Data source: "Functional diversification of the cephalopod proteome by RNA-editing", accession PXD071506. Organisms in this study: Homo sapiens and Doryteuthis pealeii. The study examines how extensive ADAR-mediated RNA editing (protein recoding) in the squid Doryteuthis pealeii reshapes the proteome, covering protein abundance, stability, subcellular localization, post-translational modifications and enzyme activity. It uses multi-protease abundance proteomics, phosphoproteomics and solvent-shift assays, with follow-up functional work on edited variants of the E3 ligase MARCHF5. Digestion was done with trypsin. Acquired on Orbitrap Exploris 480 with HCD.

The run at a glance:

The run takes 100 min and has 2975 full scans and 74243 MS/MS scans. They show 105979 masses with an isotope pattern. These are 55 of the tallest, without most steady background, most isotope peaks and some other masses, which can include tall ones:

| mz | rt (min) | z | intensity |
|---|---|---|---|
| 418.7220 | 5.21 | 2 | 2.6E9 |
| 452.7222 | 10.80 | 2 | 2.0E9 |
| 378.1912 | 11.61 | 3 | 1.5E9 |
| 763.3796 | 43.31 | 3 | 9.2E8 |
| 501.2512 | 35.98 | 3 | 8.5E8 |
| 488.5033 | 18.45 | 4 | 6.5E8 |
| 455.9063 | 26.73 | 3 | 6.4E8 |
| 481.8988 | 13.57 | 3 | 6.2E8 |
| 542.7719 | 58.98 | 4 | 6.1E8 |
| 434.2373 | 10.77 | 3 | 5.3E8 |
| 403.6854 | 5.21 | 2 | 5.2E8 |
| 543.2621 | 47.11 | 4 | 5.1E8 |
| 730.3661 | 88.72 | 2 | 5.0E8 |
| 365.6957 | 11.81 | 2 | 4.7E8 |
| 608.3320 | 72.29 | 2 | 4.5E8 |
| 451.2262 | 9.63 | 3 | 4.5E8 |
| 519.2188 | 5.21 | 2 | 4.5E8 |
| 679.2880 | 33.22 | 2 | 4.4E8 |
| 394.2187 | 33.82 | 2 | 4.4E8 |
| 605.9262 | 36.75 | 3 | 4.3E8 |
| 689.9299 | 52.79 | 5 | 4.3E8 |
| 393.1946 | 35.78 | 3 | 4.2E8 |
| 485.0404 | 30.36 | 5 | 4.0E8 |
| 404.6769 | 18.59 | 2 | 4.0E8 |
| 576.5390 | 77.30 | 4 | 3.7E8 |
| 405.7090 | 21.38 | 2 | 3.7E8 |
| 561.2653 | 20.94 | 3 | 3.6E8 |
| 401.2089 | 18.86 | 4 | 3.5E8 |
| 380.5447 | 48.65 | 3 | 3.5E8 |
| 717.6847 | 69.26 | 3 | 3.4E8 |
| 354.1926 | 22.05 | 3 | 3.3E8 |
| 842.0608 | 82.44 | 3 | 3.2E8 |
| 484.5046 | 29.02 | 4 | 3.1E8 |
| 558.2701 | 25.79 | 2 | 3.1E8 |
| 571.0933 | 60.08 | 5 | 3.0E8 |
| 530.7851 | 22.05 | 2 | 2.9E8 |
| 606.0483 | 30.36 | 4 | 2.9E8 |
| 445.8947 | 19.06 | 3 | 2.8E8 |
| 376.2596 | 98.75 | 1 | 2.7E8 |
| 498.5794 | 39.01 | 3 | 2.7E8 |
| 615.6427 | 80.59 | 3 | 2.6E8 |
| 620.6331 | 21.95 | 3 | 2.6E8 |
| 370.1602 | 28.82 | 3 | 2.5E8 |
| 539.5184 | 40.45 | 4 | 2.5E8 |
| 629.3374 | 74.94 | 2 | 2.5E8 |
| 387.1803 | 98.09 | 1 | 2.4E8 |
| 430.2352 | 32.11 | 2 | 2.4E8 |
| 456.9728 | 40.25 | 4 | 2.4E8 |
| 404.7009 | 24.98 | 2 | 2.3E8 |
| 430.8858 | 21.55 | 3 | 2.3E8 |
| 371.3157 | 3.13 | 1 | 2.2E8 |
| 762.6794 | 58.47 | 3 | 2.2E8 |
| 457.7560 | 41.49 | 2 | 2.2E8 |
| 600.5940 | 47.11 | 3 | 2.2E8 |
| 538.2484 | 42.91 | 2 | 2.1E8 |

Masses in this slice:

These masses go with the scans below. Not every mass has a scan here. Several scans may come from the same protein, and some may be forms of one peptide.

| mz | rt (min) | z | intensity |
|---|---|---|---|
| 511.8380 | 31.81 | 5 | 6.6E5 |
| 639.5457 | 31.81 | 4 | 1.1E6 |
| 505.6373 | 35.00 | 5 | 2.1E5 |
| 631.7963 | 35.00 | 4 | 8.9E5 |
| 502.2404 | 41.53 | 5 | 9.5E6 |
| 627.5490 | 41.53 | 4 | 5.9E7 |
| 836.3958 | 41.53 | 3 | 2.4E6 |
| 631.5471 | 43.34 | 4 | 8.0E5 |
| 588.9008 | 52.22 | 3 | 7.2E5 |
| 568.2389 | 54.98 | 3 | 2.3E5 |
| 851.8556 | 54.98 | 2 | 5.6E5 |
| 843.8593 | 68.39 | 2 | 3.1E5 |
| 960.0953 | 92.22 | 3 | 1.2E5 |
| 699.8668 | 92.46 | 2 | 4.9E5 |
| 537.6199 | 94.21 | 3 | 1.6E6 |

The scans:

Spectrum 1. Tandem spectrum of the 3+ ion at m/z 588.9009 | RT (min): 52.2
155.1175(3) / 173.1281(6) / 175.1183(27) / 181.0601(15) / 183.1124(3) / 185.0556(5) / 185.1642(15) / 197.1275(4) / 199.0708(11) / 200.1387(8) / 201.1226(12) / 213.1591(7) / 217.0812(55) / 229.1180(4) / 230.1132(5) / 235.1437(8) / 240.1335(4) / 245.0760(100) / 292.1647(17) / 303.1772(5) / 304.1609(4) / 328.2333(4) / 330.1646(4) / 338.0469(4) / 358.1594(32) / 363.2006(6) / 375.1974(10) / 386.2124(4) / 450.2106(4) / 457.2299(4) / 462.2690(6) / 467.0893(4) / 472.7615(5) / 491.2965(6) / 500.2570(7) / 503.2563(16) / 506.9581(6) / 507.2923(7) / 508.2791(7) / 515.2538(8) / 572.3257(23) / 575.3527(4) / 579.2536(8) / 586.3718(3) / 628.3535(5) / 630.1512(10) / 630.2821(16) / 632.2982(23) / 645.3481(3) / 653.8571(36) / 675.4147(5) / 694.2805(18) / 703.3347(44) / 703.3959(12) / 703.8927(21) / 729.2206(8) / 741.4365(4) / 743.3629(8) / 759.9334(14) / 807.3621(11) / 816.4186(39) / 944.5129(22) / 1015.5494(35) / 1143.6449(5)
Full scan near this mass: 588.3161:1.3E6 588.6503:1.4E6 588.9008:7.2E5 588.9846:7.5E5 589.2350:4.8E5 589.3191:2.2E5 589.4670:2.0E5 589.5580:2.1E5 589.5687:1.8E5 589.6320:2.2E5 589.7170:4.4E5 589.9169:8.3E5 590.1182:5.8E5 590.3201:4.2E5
Fragment assignments:
175.1183 y(1)
303.1772 y(2)
450.2106 y(3)
579.2536 y(4)
694.2805 y(5)
807.3621 y(6)
338.0469 b(2)
467.0893 b(3)
630.1512 b(4)
729.2206 b(5)
386.2124 y(3)-CH4SO
515.2538 y(4)-CH4SO
630.2821 y(5)-CH4SO
743.3629 y(6)-CH4SO
Peptide call: C(cys)DEYVTQLDEM(ox)QR
Match probability: 0.40
Other candidates: anything else, 0.60
From: Protein bicaudal D homolog 1 (BICD1, Q96G01, Homo sapiens), if the peptide is right

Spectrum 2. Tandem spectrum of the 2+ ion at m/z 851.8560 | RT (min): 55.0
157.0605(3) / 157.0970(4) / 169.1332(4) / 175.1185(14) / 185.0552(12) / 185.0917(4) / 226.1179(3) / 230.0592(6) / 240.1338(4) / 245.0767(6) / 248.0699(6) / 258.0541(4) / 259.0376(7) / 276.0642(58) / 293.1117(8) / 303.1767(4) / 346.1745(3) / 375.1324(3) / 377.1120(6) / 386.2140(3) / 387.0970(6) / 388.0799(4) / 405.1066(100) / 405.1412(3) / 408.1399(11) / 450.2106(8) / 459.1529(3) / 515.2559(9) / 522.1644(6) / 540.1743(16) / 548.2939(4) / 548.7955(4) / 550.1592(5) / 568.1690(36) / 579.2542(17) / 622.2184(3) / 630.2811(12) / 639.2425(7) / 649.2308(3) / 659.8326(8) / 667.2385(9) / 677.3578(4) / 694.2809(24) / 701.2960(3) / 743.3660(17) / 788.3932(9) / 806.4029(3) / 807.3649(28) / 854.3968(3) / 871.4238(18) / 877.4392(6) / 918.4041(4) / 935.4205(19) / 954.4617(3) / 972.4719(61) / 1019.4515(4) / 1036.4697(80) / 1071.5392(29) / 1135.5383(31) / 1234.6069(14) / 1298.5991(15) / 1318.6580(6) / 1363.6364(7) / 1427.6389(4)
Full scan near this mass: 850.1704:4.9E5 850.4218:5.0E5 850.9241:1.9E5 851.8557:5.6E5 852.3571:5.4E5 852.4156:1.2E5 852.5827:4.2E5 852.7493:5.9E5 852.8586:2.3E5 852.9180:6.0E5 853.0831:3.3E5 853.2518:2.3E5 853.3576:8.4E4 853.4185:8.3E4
Fragment assignments:
175.1185 y(1)
303.1767 y(2)
450.2106 y(3)
579.2542 y(4)
694.2809 y(5)
807.3649 y(6)
935.4205 y(7)
1036.4697 y(8)
1135.5383 y(9)
1298.5991 y(10)
1427.6389 y(11)
276.0642 b(2)
405.1066 b(3)
568.1690 b(4)
667.2385 b(5)
386.2140 y(3)-CH4SO
515.2559 y(4)-CH4SO
630.2811 y(5)-CH4SO
743.3660 y(6)-CH4SO
871.4238 y(7)-CH4SO
918.4041 y(7)-NH3
972.4719 y(8)-CH4SO
1019.4515 y(8)-NH3
1071.5392 y(9)-CH4SO
1234.6069 y(10)-CH4SO
1363.6364 y(11)-CH4SO
258.0541 b(2)-H2O
387.0970 b(3)-H2O
550.1592 b(4)-H2O
649.2308 b(5)-H2O
248.0699 a(2)
377.1120 a(3)
540.1743 a(4)
639.2425 a(5)
245.0767 int. DE
293.1117 int. EY
405.1412 int. EM(ox)Q
408.1399 int. DEY
Peptide call: C(cam)DEYVTQLDEM(ox)QR
Match probability: 0.99
From: Protein bicaudal D homolog 1 (BICD1, Q96G01, Homo sapiens)

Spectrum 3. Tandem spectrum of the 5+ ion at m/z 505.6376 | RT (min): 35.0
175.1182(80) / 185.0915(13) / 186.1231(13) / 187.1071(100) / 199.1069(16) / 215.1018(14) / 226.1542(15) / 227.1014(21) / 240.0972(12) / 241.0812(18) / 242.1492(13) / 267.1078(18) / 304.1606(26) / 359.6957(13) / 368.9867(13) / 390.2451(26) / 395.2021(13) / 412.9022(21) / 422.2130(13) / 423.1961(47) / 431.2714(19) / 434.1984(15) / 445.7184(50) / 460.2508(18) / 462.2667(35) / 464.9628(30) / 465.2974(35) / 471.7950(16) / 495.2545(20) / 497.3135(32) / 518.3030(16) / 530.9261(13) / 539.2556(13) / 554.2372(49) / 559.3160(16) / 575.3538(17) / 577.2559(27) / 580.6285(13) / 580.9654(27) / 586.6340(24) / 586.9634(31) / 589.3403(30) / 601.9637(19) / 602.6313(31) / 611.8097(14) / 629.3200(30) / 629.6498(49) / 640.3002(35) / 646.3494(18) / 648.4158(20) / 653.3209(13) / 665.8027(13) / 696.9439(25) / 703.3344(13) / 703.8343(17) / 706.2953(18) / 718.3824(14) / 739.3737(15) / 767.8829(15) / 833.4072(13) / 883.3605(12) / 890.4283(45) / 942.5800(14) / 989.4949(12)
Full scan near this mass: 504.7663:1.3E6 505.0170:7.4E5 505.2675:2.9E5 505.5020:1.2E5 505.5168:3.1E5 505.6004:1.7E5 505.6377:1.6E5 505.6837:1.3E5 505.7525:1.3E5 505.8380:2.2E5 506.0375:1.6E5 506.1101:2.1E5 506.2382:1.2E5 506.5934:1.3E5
Fragment assignments:
175.1182 y(1)
390.2451 y(3)
518.3030 y(4)
589.3403 y(5)
718.3824 y(6)
359.6957 y(6) 2+
833.4072 y(7)
890.4283 y(8)
445.7184 y(8) 2+
989.4949 y(9)
495.2545 y(9) 2+
267.1078 b(2)
423.1961 b(4)
554.2372 b(5)
577.2559 b(11)-NH3 2+
395.2021 a(4)
Peptide call: HQ(deam)GVMVGM(ox)GQKDSYVGDEAQSKR
Match probability: 0.95
From: Actin, cytoplasmic 2 (ACTG1, P63261, Homo sapiens) (or a close relative)

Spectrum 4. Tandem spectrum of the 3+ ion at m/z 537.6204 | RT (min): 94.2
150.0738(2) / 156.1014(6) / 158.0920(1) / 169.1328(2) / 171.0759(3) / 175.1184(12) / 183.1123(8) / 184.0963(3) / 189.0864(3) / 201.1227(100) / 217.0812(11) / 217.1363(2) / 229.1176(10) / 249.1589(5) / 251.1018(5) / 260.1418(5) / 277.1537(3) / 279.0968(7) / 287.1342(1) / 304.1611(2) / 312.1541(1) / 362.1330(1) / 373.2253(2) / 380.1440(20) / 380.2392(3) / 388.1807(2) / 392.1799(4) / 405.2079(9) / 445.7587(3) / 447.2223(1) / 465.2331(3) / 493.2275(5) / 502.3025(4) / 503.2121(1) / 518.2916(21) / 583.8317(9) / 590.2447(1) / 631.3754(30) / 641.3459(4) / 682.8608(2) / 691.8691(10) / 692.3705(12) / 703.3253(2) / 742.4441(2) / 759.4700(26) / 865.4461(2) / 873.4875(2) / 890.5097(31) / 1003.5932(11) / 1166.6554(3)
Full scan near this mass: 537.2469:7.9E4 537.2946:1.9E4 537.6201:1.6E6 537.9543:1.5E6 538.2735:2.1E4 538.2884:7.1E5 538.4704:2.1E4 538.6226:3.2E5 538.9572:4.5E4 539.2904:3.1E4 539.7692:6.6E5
Fragment assignments:
175.1184 y(1)
304.1611 y(2)
405.2079 y(3)
518.2916 y(4)
631.3754 y(5)
759.4700 y(6)
380.2392 y(6) 2+
890.5097 y(7)
445.7587 y(7) 2+
1003.5932 y(8)
502.3025 y(8) 2+
1166.6554 y(9)
583.8317 y(9) 2+
641.3459 y(10) 2+
691.8691 y(11) 2+
229.1176 b(2)
158.0920 y(1)-NH3
287.1342 y(2)-NH3
388.1807 y(3)-NH3
742.4441 y(6)-NH3
873.4875 y(7)-NH3
682.8608 y(11)-H2O 2+
312.1541 b(3)-H2O
590.2447 b(5)-H2O
703.3253 b(6)-H2O
201.1227 a(2)
189.0864 int. TD-CO
217.0812 int. TD
249.1589 int. YL-CO
251.1018 int. DY-CO
260.1418 int. MK
277.1537 int. YL
279.0968 int. DY
362.1330 int. TDY-H2O
373.2253 int. LMK
380.1440 int. TDY
392.1799 int. DYL
493.2275 int. LTDY
692.3705 y(11) 2+ 13C
Peptide call: DLTDYLMKILTER
Match probability: 0.99
From: Actin, cytoplasmic 2 (ACTG1, P63261, Homo sapiens) (or a close relative)

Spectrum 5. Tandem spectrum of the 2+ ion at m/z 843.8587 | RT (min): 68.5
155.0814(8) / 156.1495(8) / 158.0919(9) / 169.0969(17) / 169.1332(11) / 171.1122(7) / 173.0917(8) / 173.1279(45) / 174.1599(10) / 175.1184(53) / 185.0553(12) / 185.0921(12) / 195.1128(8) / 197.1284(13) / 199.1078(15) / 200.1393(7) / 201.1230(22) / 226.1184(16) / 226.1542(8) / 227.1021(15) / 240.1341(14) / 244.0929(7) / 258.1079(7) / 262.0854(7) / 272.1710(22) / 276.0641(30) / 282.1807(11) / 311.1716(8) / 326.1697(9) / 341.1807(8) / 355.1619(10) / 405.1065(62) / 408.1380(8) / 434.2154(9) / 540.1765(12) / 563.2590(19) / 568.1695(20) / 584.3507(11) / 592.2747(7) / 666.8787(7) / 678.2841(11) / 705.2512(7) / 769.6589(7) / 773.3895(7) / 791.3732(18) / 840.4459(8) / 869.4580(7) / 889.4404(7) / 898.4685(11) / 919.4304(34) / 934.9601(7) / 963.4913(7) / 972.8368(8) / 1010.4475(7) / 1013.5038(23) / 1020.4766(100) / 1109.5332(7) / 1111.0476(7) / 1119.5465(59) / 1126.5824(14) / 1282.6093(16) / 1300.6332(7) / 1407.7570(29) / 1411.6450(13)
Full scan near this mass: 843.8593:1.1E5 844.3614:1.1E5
Compared with scan 2, this peptide measures about 15.99 Da lighter. Recurring here: scan 2's b(2), b(3), b(4) and y(1). Moved by the same mass: scan 2's y(3) to 434.2154, y(4) to 563.2590, y(5) to 678.2841, y(6) to 791.3732, y(7) to 919.4304.
Fragment assignments:
175.1184 y(1)
434.2154 y(3)
563.2590 y(4)
678.2841 y(5)
791.3732 y(6)
919.4304 y(7)
1020.4766 y(8)
1119.5465 y(9)
1282.6093 y(10)
1411.6450 y(11)
276.0641 b(2)
405.1065 b(3)
568.1695 b(4)
158.0919 y(1)-NH3
540.1765 a(4)
173.1279 int. VT-CO
201.1230 int. VT
408.1380 int. DEY
Peptide call: C(cam)DEYVTQLDEMQR
Match probability: 0.99
From: Protein bicaudal D homolog 1 (BICD1, Q96G01, Homo sapiens)

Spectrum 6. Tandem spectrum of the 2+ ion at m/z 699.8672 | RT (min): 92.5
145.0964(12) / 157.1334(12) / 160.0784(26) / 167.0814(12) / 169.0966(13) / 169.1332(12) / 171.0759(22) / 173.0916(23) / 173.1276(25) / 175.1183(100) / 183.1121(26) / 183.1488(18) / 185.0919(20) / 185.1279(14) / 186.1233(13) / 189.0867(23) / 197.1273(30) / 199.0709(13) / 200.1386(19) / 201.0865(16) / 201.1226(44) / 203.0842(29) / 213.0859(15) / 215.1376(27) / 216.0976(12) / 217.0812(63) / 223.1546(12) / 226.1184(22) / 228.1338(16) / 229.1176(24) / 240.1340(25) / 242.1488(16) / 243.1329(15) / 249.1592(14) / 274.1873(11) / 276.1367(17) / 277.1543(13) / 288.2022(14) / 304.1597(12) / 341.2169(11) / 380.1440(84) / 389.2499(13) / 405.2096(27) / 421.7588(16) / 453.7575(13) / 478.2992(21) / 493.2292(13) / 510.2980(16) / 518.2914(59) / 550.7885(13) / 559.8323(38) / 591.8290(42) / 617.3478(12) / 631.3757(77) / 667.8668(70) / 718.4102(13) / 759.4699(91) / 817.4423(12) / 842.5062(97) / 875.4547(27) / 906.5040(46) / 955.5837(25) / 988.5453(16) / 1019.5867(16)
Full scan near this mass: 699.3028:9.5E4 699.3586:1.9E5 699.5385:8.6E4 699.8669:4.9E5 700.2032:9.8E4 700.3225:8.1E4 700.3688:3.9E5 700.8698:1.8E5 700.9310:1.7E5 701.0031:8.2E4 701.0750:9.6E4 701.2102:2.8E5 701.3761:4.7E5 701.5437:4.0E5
Relative to scan 4, this peptide measures about 212.12 Da lighter. The peaks in common include that scan's y(1), y(2), y(3), y(4), y(5) and y(6).
Fragment assignments:
175.1183 y(1)
304.1597 y(2)
405.2096 y(3)
518.2914 y(4)
631.3757 y(5)
759.4699 y(6)
906.5040 y(7)
453.7575 y(7) 2+
1019.5867 y(8)
510.2980 y(8) 2+
591.8290 y(9) 2+
217.0812 b(2)
380.1440 b(3)
493.2292 b(4)
842.5062 y(7)-CH4SO
421.7588 y(7)-CH4SO 2+
478.2992 y(8)-CH4SO 2+
559.8323 y(9)-CH4SO 2+
199.0709 b(2)-H2O
817.4423 b(7)-CH4SO
189.0867 a(2)
667.8668 parent-CH4SO 2+
197.1273 int. LT-H2O
215.1376 int. LT
249.1592 int. YL-CO
276.1367 int. M(ox)K
277.1543 int. YL
Peptide call: TDYLM(ox)KILTER
Match probability: 0.99
From: Actin, cytoplasmic 2 (ACTG1, P63261, Homo sapiens) (or a close relative)

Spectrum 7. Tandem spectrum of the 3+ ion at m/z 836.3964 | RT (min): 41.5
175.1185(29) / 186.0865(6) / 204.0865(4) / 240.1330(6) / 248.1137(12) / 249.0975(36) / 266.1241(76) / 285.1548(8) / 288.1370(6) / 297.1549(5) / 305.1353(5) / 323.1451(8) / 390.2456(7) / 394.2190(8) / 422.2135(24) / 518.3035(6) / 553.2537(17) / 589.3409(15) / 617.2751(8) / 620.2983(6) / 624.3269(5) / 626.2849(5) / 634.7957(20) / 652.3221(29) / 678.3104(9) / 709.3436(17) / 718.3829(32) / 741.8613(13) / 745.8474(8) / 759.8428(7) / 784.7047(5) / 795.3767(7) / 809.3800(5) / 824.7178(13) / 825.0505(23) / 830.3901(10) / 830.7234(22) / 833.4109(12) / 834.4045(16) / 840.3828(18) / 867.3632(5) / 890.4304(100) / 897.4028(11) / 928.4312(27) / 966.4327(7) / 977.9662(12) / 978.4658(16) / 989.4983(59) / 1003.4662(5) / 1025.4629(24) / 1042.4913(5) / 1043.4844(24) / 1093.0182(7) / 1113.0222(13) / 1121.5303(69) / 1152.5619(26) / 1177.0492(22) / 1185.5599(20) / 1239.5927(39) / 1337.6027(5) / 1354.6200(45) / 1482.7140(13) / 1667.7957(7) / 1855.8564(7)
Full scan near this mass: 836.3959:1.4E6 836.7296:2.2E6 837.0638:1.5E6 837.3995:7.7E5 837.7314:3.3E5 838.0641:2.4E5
Against scan 3, the neutral mass is about 16.98 Da lighter. Shared peaks include that scan's y(1), y(3), y(4), y(5), y(6), y(7), y(8) and y(9).
Fragment assignments:
175.1185 y(1)
390.2456 y(3)
518.3035 y(4)
589.3409 y(5)
718.3829 y(6)
833.4109 y(7)
890.4304 y(8)
989.4983 y(9)
1152.5619 y(10)
1239.5927 y(11)
620.2983 y(11) 2+
1354.6200 y(12)
1482.7140 y(13)
741.8613 y(13) 2+
1667.7957 y(15)
834.4045 y(15) 2+
1855.8564 y(17)
928.4312 y(17) 2+
977.9662 y(18) 2+
1043.4844 y(19) 2+
1093.0182 y(20) 2+
1121.5303 y(21) 2+
1185.5599 y(22) 2+
266.1241 b(2)
323.1451 b(3)
422.2135 b(4)
553.2537 b(5)
652.3221 b(6)
709.3436 b(7)
840.3828 b(8)
897.4028 b(9)
1025.4629 b(10)
634.7957 b(12) 2+
678.3104 b(13) 2+
759.8428 b(14) 2+
809.3800 b(15) 2+
1113.0222 y(21)-NH3 2+
1177.0492 y(22)-NH3 2+
248.1137 b(2)-H2O
249.0975 b(2)-NH3
305.1353 b(3)-H2O
626.2849 b(12)-NH3 2+
1337.6027 b(13)-H2O
394.2190 a(4)
624.3269 a(6)
830.3901 parent-H2O 3+
830.7234 parent-NH3 3+
186.0865 int. QG
285.1548 int. QGV
288.1370 int. GVM
978.4658 y(18) 2+ 13C
Peptide call: HQGVMVGMGQKDSYVGDEAQSKR
Match probability: 0.99
From: Actin, cytoplasmic 2 (ACTG1, P63261, Homo sapiens) (or a close relative)

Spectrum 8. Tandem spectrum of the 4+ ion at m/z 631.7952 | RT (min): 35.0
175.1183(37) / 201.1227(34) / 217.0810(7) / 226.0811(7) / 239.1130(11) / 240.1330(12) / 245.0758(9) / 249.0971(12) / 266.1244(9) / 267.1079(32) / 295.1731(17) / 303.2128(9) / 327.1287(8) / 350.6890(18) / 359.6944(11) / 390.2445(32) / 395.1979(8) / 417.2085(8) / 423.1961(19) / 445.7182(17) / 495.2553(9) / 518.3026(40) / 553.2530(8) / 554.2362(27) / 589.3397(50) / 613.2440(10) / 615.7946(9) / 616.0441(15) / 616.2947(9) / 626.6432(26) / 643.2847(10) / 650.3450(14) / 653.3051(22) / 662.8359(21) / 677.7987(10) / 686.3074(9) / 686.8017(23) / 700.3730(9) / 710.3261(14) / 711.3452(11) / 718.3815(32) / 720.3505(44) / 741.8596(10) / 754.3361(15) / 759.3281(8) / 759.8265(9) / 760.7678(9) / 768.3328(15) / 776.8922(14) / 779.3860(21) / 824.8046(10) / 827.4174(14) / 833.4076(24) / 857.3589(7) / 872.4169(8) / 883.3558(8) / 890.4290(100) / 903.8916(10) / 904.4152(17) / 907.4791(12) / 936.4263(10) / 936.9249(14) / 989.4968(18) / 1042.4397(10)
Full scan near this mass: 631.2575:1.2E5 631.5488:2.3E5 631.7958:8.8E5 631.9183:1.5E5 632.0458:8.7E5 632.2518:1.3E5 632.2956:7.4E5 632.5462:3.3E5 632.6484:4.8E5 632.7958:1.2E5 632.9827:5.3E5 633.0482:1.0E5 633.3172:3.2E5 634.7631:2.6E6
Same neutral mass as scan 3, at another charge and at about the same time. Recurring here: that scan's y(5), y(6), y(6) 2+, y(7), y(8), y(8) 2+, y(9) and y(9) 2+.
Fragment assignments:
175.1183 y(1)
303.2128 y(2)
390.2445 y(3)
518.3026 y(4)
589.3397 y(5)
295.1731 y(5) 2+
718.3815 y(6)
359.6944 y(6) 2+
240.1330 y(6) 3+
833.4076 y(7)
417.2085 y(7) 2+
890.4290 y(8)
445.7182 y(8) 2+
989.4968 y(9)
495.2553 y(9) 2+
741.8596 y(13) 2+
936.4263 y(17) 2+
267.1079 b(2)
423.1961 b(4)
554.2362 b(5)
653.3051 b(6)
710.3261 b(7)
857.3589 b(8)
1042.4397 b(10)
643.2847 b(12) 2+
686.8017 b(13) 2+
768.3328 b(14) 2+
903.8916 b(17) 2+
700.3730 y(6)-H2O
350.6890 y(6)-H2O 2+
872.4169 y(8)-H2O
249.0971 b(2)-H2O
677.7987 b(13)-H2O 2+
759.3281 b(14)-H2O 2+
239.1130 a(2)
615.7946 parent-CH4SO 4+
217.0810 int. DE-CO
245.0758 int. DE
616.0441 parent-CH4SO 4+ 13C
616.2947 parent-CH4SO 4+ 13C2
759.8265 b(14)-H2O 2+ 13C
936.9249 y(17) 2+ 13C
Peptide call: HQ(deam)GVMVGM(ox)GQKDSYVGDEAQSKR
Match probability: 0.95
From: Actin, cytoplasmic 2 (ACTG1, P63261, Homo sapiens) (or a close relative)

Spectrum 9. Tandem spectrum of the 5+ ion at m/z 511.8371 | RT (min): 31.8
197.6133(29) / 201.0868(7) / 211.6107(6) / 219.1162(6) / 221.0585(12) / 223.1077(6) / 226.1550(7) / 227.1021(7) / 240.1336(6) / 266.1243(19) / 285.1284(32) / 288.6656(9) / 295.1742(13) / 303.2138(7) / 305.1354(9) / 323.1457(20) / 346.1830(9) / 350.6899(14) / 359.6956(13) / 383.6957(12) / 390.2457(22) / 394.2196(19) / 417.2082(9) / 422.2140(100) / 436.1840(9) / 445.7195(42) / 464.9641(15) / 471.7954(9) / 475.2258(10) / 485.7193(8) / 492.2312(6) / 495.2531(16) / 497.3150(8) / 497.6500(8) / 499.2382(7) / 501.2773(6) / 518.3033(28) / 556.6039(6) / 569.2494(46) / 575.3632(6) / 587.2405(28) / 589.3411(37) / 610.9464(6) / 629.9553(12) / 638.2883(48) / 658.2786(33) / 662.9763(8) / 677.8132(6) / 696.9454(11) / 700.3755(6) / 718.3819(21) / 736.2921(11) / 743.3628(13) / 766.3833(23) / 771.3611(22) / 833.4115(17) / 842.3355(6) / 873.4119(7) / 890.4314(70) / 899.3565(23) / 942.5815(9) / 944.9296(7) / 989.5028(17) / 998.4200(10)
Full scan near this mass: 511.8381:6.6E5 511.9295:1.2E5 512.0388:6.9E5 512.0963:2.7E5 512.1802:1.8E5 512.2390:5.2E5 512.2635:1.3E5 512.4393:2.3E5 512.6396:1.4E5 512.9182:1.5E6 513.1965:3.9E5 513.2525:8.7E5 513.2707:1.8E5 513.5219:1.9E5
Compared with scan 8, this peptide measures about 31.00 Da heavier. The peaks in common include scan 8's y(6) 2+, y(6) 3+, y(7), y(7) 2+, y(8), y(8) 2+, y(9) and y(9) 2+.
Fragment assignments:
303.2138 y(2)
390.2457 y(3)
518.3033 y(4)
589.3411 y(5)
295.1742 y(5) 2+
718.3819 y(6)
359.6956 y(6) 2+
240.1336 y(6) 3+
833.4115 y(7)
417.2082 y(7) 2+
890.4314 y(8)
445.7195 y(8) 2+
989.5028 y(9)
495.2531 y(9) 2+
677.8132 y(12) 2+
556.6039 y(15) 3+
610.9464 y(16) 3+
629.9553 y(17) 3+
662.9763 y(18) 3+
266.1243 b(2)
323.1457 b(3)
422.2140 b(4)
211.6107 b(4) 2+
569.2494 b(5)
285.1284 b(5) 2+
501.2773 y(4)-NH3
700.3755 y(6)-H2O
350.6899 y(6)-H2O 2+
873.4119 y(8)-NH3
305.1354 b(3)-H2O
394.2196 a(4)
201.0868 int. EA
221.0585 int. GM(diox)
Peptide call: HQGVM(ox)VGM(diox)GQKDSYVGDEAQSKR
Match probability: 0.85
Other candidates: anything else, 0.15
From: Actin, cytoplasmic 2 (ACTG1, P63261, Homo sapiens) (or a close relative)

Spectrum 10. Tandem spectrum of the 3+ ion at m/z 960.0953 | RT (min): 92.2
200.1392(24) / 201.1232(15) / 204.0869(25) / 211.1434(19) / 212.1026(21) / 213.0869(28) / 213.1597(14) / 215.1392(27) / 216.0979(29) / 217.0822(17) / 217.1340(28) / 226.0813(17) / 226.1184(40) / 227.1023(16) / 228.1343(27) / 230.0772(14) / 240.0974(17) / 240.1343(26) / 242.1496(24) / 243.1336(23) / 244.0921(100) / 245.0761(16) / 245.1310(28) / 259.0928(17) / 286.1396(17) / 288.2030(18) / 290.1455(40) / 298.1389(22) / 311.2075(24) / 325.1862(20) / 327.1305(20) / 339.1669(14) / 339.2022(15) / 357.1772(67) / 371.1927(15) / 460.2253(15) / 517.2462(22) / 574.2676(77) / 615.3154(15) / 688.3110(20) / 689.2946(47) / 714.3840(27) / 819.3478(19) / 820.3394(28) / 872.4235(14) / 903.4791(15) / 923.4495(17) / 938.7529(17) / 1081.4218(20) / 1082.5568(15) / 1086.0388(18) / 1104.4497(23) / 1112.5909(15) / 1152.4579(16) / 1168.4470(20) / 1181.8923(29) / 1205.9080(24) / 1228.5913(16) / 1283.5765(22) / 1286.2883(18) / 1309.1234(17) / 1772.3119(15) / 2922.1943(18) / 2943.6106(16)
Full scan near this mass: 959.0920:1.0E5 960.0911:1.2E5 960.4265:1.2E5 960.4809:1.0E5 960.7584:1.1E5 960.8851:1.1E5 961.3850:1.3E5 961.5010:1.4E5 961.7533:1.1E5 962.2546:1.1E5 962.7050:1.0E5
Fragment assignments: -
Peptide call: not identified

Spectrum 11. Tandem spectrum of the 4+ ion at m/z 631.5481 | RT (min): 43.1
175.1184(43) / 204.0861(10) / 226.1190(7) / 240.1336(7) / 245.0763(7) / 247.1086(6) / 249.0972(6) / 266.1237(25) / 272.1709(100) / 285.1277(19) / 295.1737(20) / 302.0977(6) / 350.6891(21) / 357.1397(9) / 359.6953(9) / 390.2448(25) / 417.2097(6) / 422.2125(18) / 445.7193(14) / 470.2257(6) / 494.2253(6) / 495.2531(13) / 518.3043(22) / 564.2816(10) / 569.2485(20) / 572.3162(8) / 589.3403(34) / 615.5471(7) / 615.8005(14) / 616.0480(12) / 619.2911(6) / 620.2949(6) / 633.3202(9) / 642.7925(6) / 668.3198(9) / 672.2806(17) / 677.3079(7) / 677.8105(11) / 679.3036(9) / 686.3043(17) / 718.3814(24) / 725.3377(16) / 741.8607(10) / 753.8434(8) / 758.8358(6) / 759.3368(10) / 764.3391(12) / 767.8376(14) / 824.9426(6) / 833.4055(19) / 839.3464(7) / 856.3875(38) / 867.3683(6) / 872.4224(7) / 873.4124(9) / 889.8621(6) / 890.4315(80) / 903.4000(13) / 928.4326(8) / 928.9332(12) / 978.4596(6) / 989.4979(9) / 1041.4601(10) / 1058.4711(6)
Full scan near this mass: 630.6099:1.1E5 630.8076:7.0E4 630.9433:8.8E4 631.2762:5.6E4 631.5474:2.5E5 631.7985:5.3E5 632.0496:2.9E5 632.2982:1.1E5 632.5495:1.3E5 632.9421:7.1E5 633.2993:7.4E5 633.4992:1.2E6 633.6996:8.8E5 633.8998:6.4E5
Against scan 3, the neutral mass is about 0.99 Da lighter. The peaks in common include scan 3's y(5), y(6), y(6) 2+, y(7), y(8), y(8) 2+, y(9) and y(9) 2+. Shifted by that mass: that scan's b(2) to 266.1237, b(4) to 422.2125.
Fragment assignments:
175.1184 y(1)
390.2448 y(3)
518.3043 y(4)
589.3403 y(5)
295.1737 y(5) 2+
718.3814 y(6)
359.6953 y(6) 2+
240.1336 y(6) 3+
833.4055 y(7)
417.2097 y(7) 2+
890.4315 y(8)
445.7193 y(8) 2+
989.4979 y(9)
495.2531 y(9) 2+
620.2949 y(11) 2+
677.8105 y(12) 2+
741.8607 y(13) 2+
928.4326 y(17) 2+
619.2911 y(17) 3+
266.1237 b(2)
422.2125 b(4)
569.2485 b(5)
285.1277 b(5) 2+
668.3198 b(6)
725.3377 b(7)
1041.4601 b(10)
642.7925 b(12) 2+
686.3043 b(13) 2+
767.8376 b(14) 2+
903.4000 b(17) 2+
572.3162 y(5)-NH3
350.6891 y(6)-H2O 2+
872.4224 y(8)-H2O
873.4124 y(8)-NH3
249.0972 b(2)-NH3
839.3464 b(8)-NH3
677.3079 b(13)-H2O 2+
758.8358 b(14)-H2O 2+
1058.4711 b(20)-H2O 2+
615.5471 parent-CH4SO 4+
245.0763 int. DE
247.1086 int. VM(ox)
302.0977 int. GDE
494.2253 int. KDSY
615.8005 parent-CH4SO 4+ 13C
616.0480 parent-CH4SO 4+ 13C2
759.3368 b(14)-H2O 2+ 13C
928.9332 y(17) 2+ 13C
Peptide call: HQGVM(ox)VGMGQKDSYVGDEAQSKR
Match probability: 0.99
From: Actin, cytoplasmic 2 (ACTG1, P63261, Homo sapiens) (or a close relative)

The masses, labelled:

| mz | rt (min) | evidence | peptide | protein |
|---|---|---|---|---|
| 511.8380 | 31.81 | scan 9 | HQGVM(ox)VGM(diox)GQKDSYVGDEAQSKR | ACTG1 (or a close relative) |
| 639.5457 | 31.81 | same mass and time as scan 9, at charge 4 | HQGVM(ox)VGM(diox)GQKDSYVGDEAQSKR | ACTG1 (or a close relative) |
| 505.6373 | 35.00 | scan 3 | HQ(deam)GVMVGM(ox)GQKDSYVGDEAQSKR | ACTG1 (or a close relative) |
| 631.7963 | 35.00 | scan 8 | HQ(deam)GVMVGM(ox)GQKDSYVGDEAQSKR | ACTG1 (or a close relative) |
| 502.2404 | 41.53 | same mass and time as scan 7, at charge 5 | HQGVMVGMGQKDSYVGDEAQSKR | ACTG1 (or a close relative) |
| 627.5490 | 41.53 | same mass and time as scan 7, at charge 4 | HQGVMVGMGQKDSYVGDEAQSKR | ACTG1 (or a close relative) |
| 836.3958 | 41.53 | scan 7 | HQGVMVGMGQKDSYVGDEAQSKR | ACTG1 (or a close relative) |
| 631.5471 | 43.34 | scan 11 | HQGVM(ox)VGMGQKDSYVGDEAQSKR | ACTG1 (or a close relative) |
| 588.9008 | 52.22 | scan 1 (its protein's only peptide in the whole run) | C(cys)DEYVTQLDEM(ox)QR (only a guess) | BICD1, if the peptide is right (rests on one peptide) |
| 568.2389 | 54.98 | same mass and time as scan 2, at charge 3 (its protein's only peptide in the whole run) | C(cam)DEYVTQLDEM(ox)QR | BICD1 (rests on one peptide) |
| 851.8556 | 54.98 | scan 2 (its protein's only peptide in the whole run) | C(cam)DEYVTQLDEM(ox)QR | BICD1 (rests on one peptide) |
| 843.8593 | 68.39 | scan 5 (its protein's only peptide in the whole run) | C(cam)DEYVTQLDEMQR | BICD1 (rests on one peptide) |
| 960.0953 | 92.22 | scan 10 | not assigned | - |
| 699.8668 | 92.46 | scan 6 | TDYLM(ox)KILTER | ACTG1 (or a close relative) |
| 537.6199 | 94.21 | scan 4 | DLTDYLMKILTER | ACTG1 (or a close relative) |

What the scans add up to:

- Scans 3, 4, 6, 7, 8, 9 and 11: 3 peptides of Actin, cytoplasmic 2 (ACTG1, P63261, Homo sapiens). These scans cover residues 40-62 and 184-196 of its 375 residues. Each could also come from a close relative.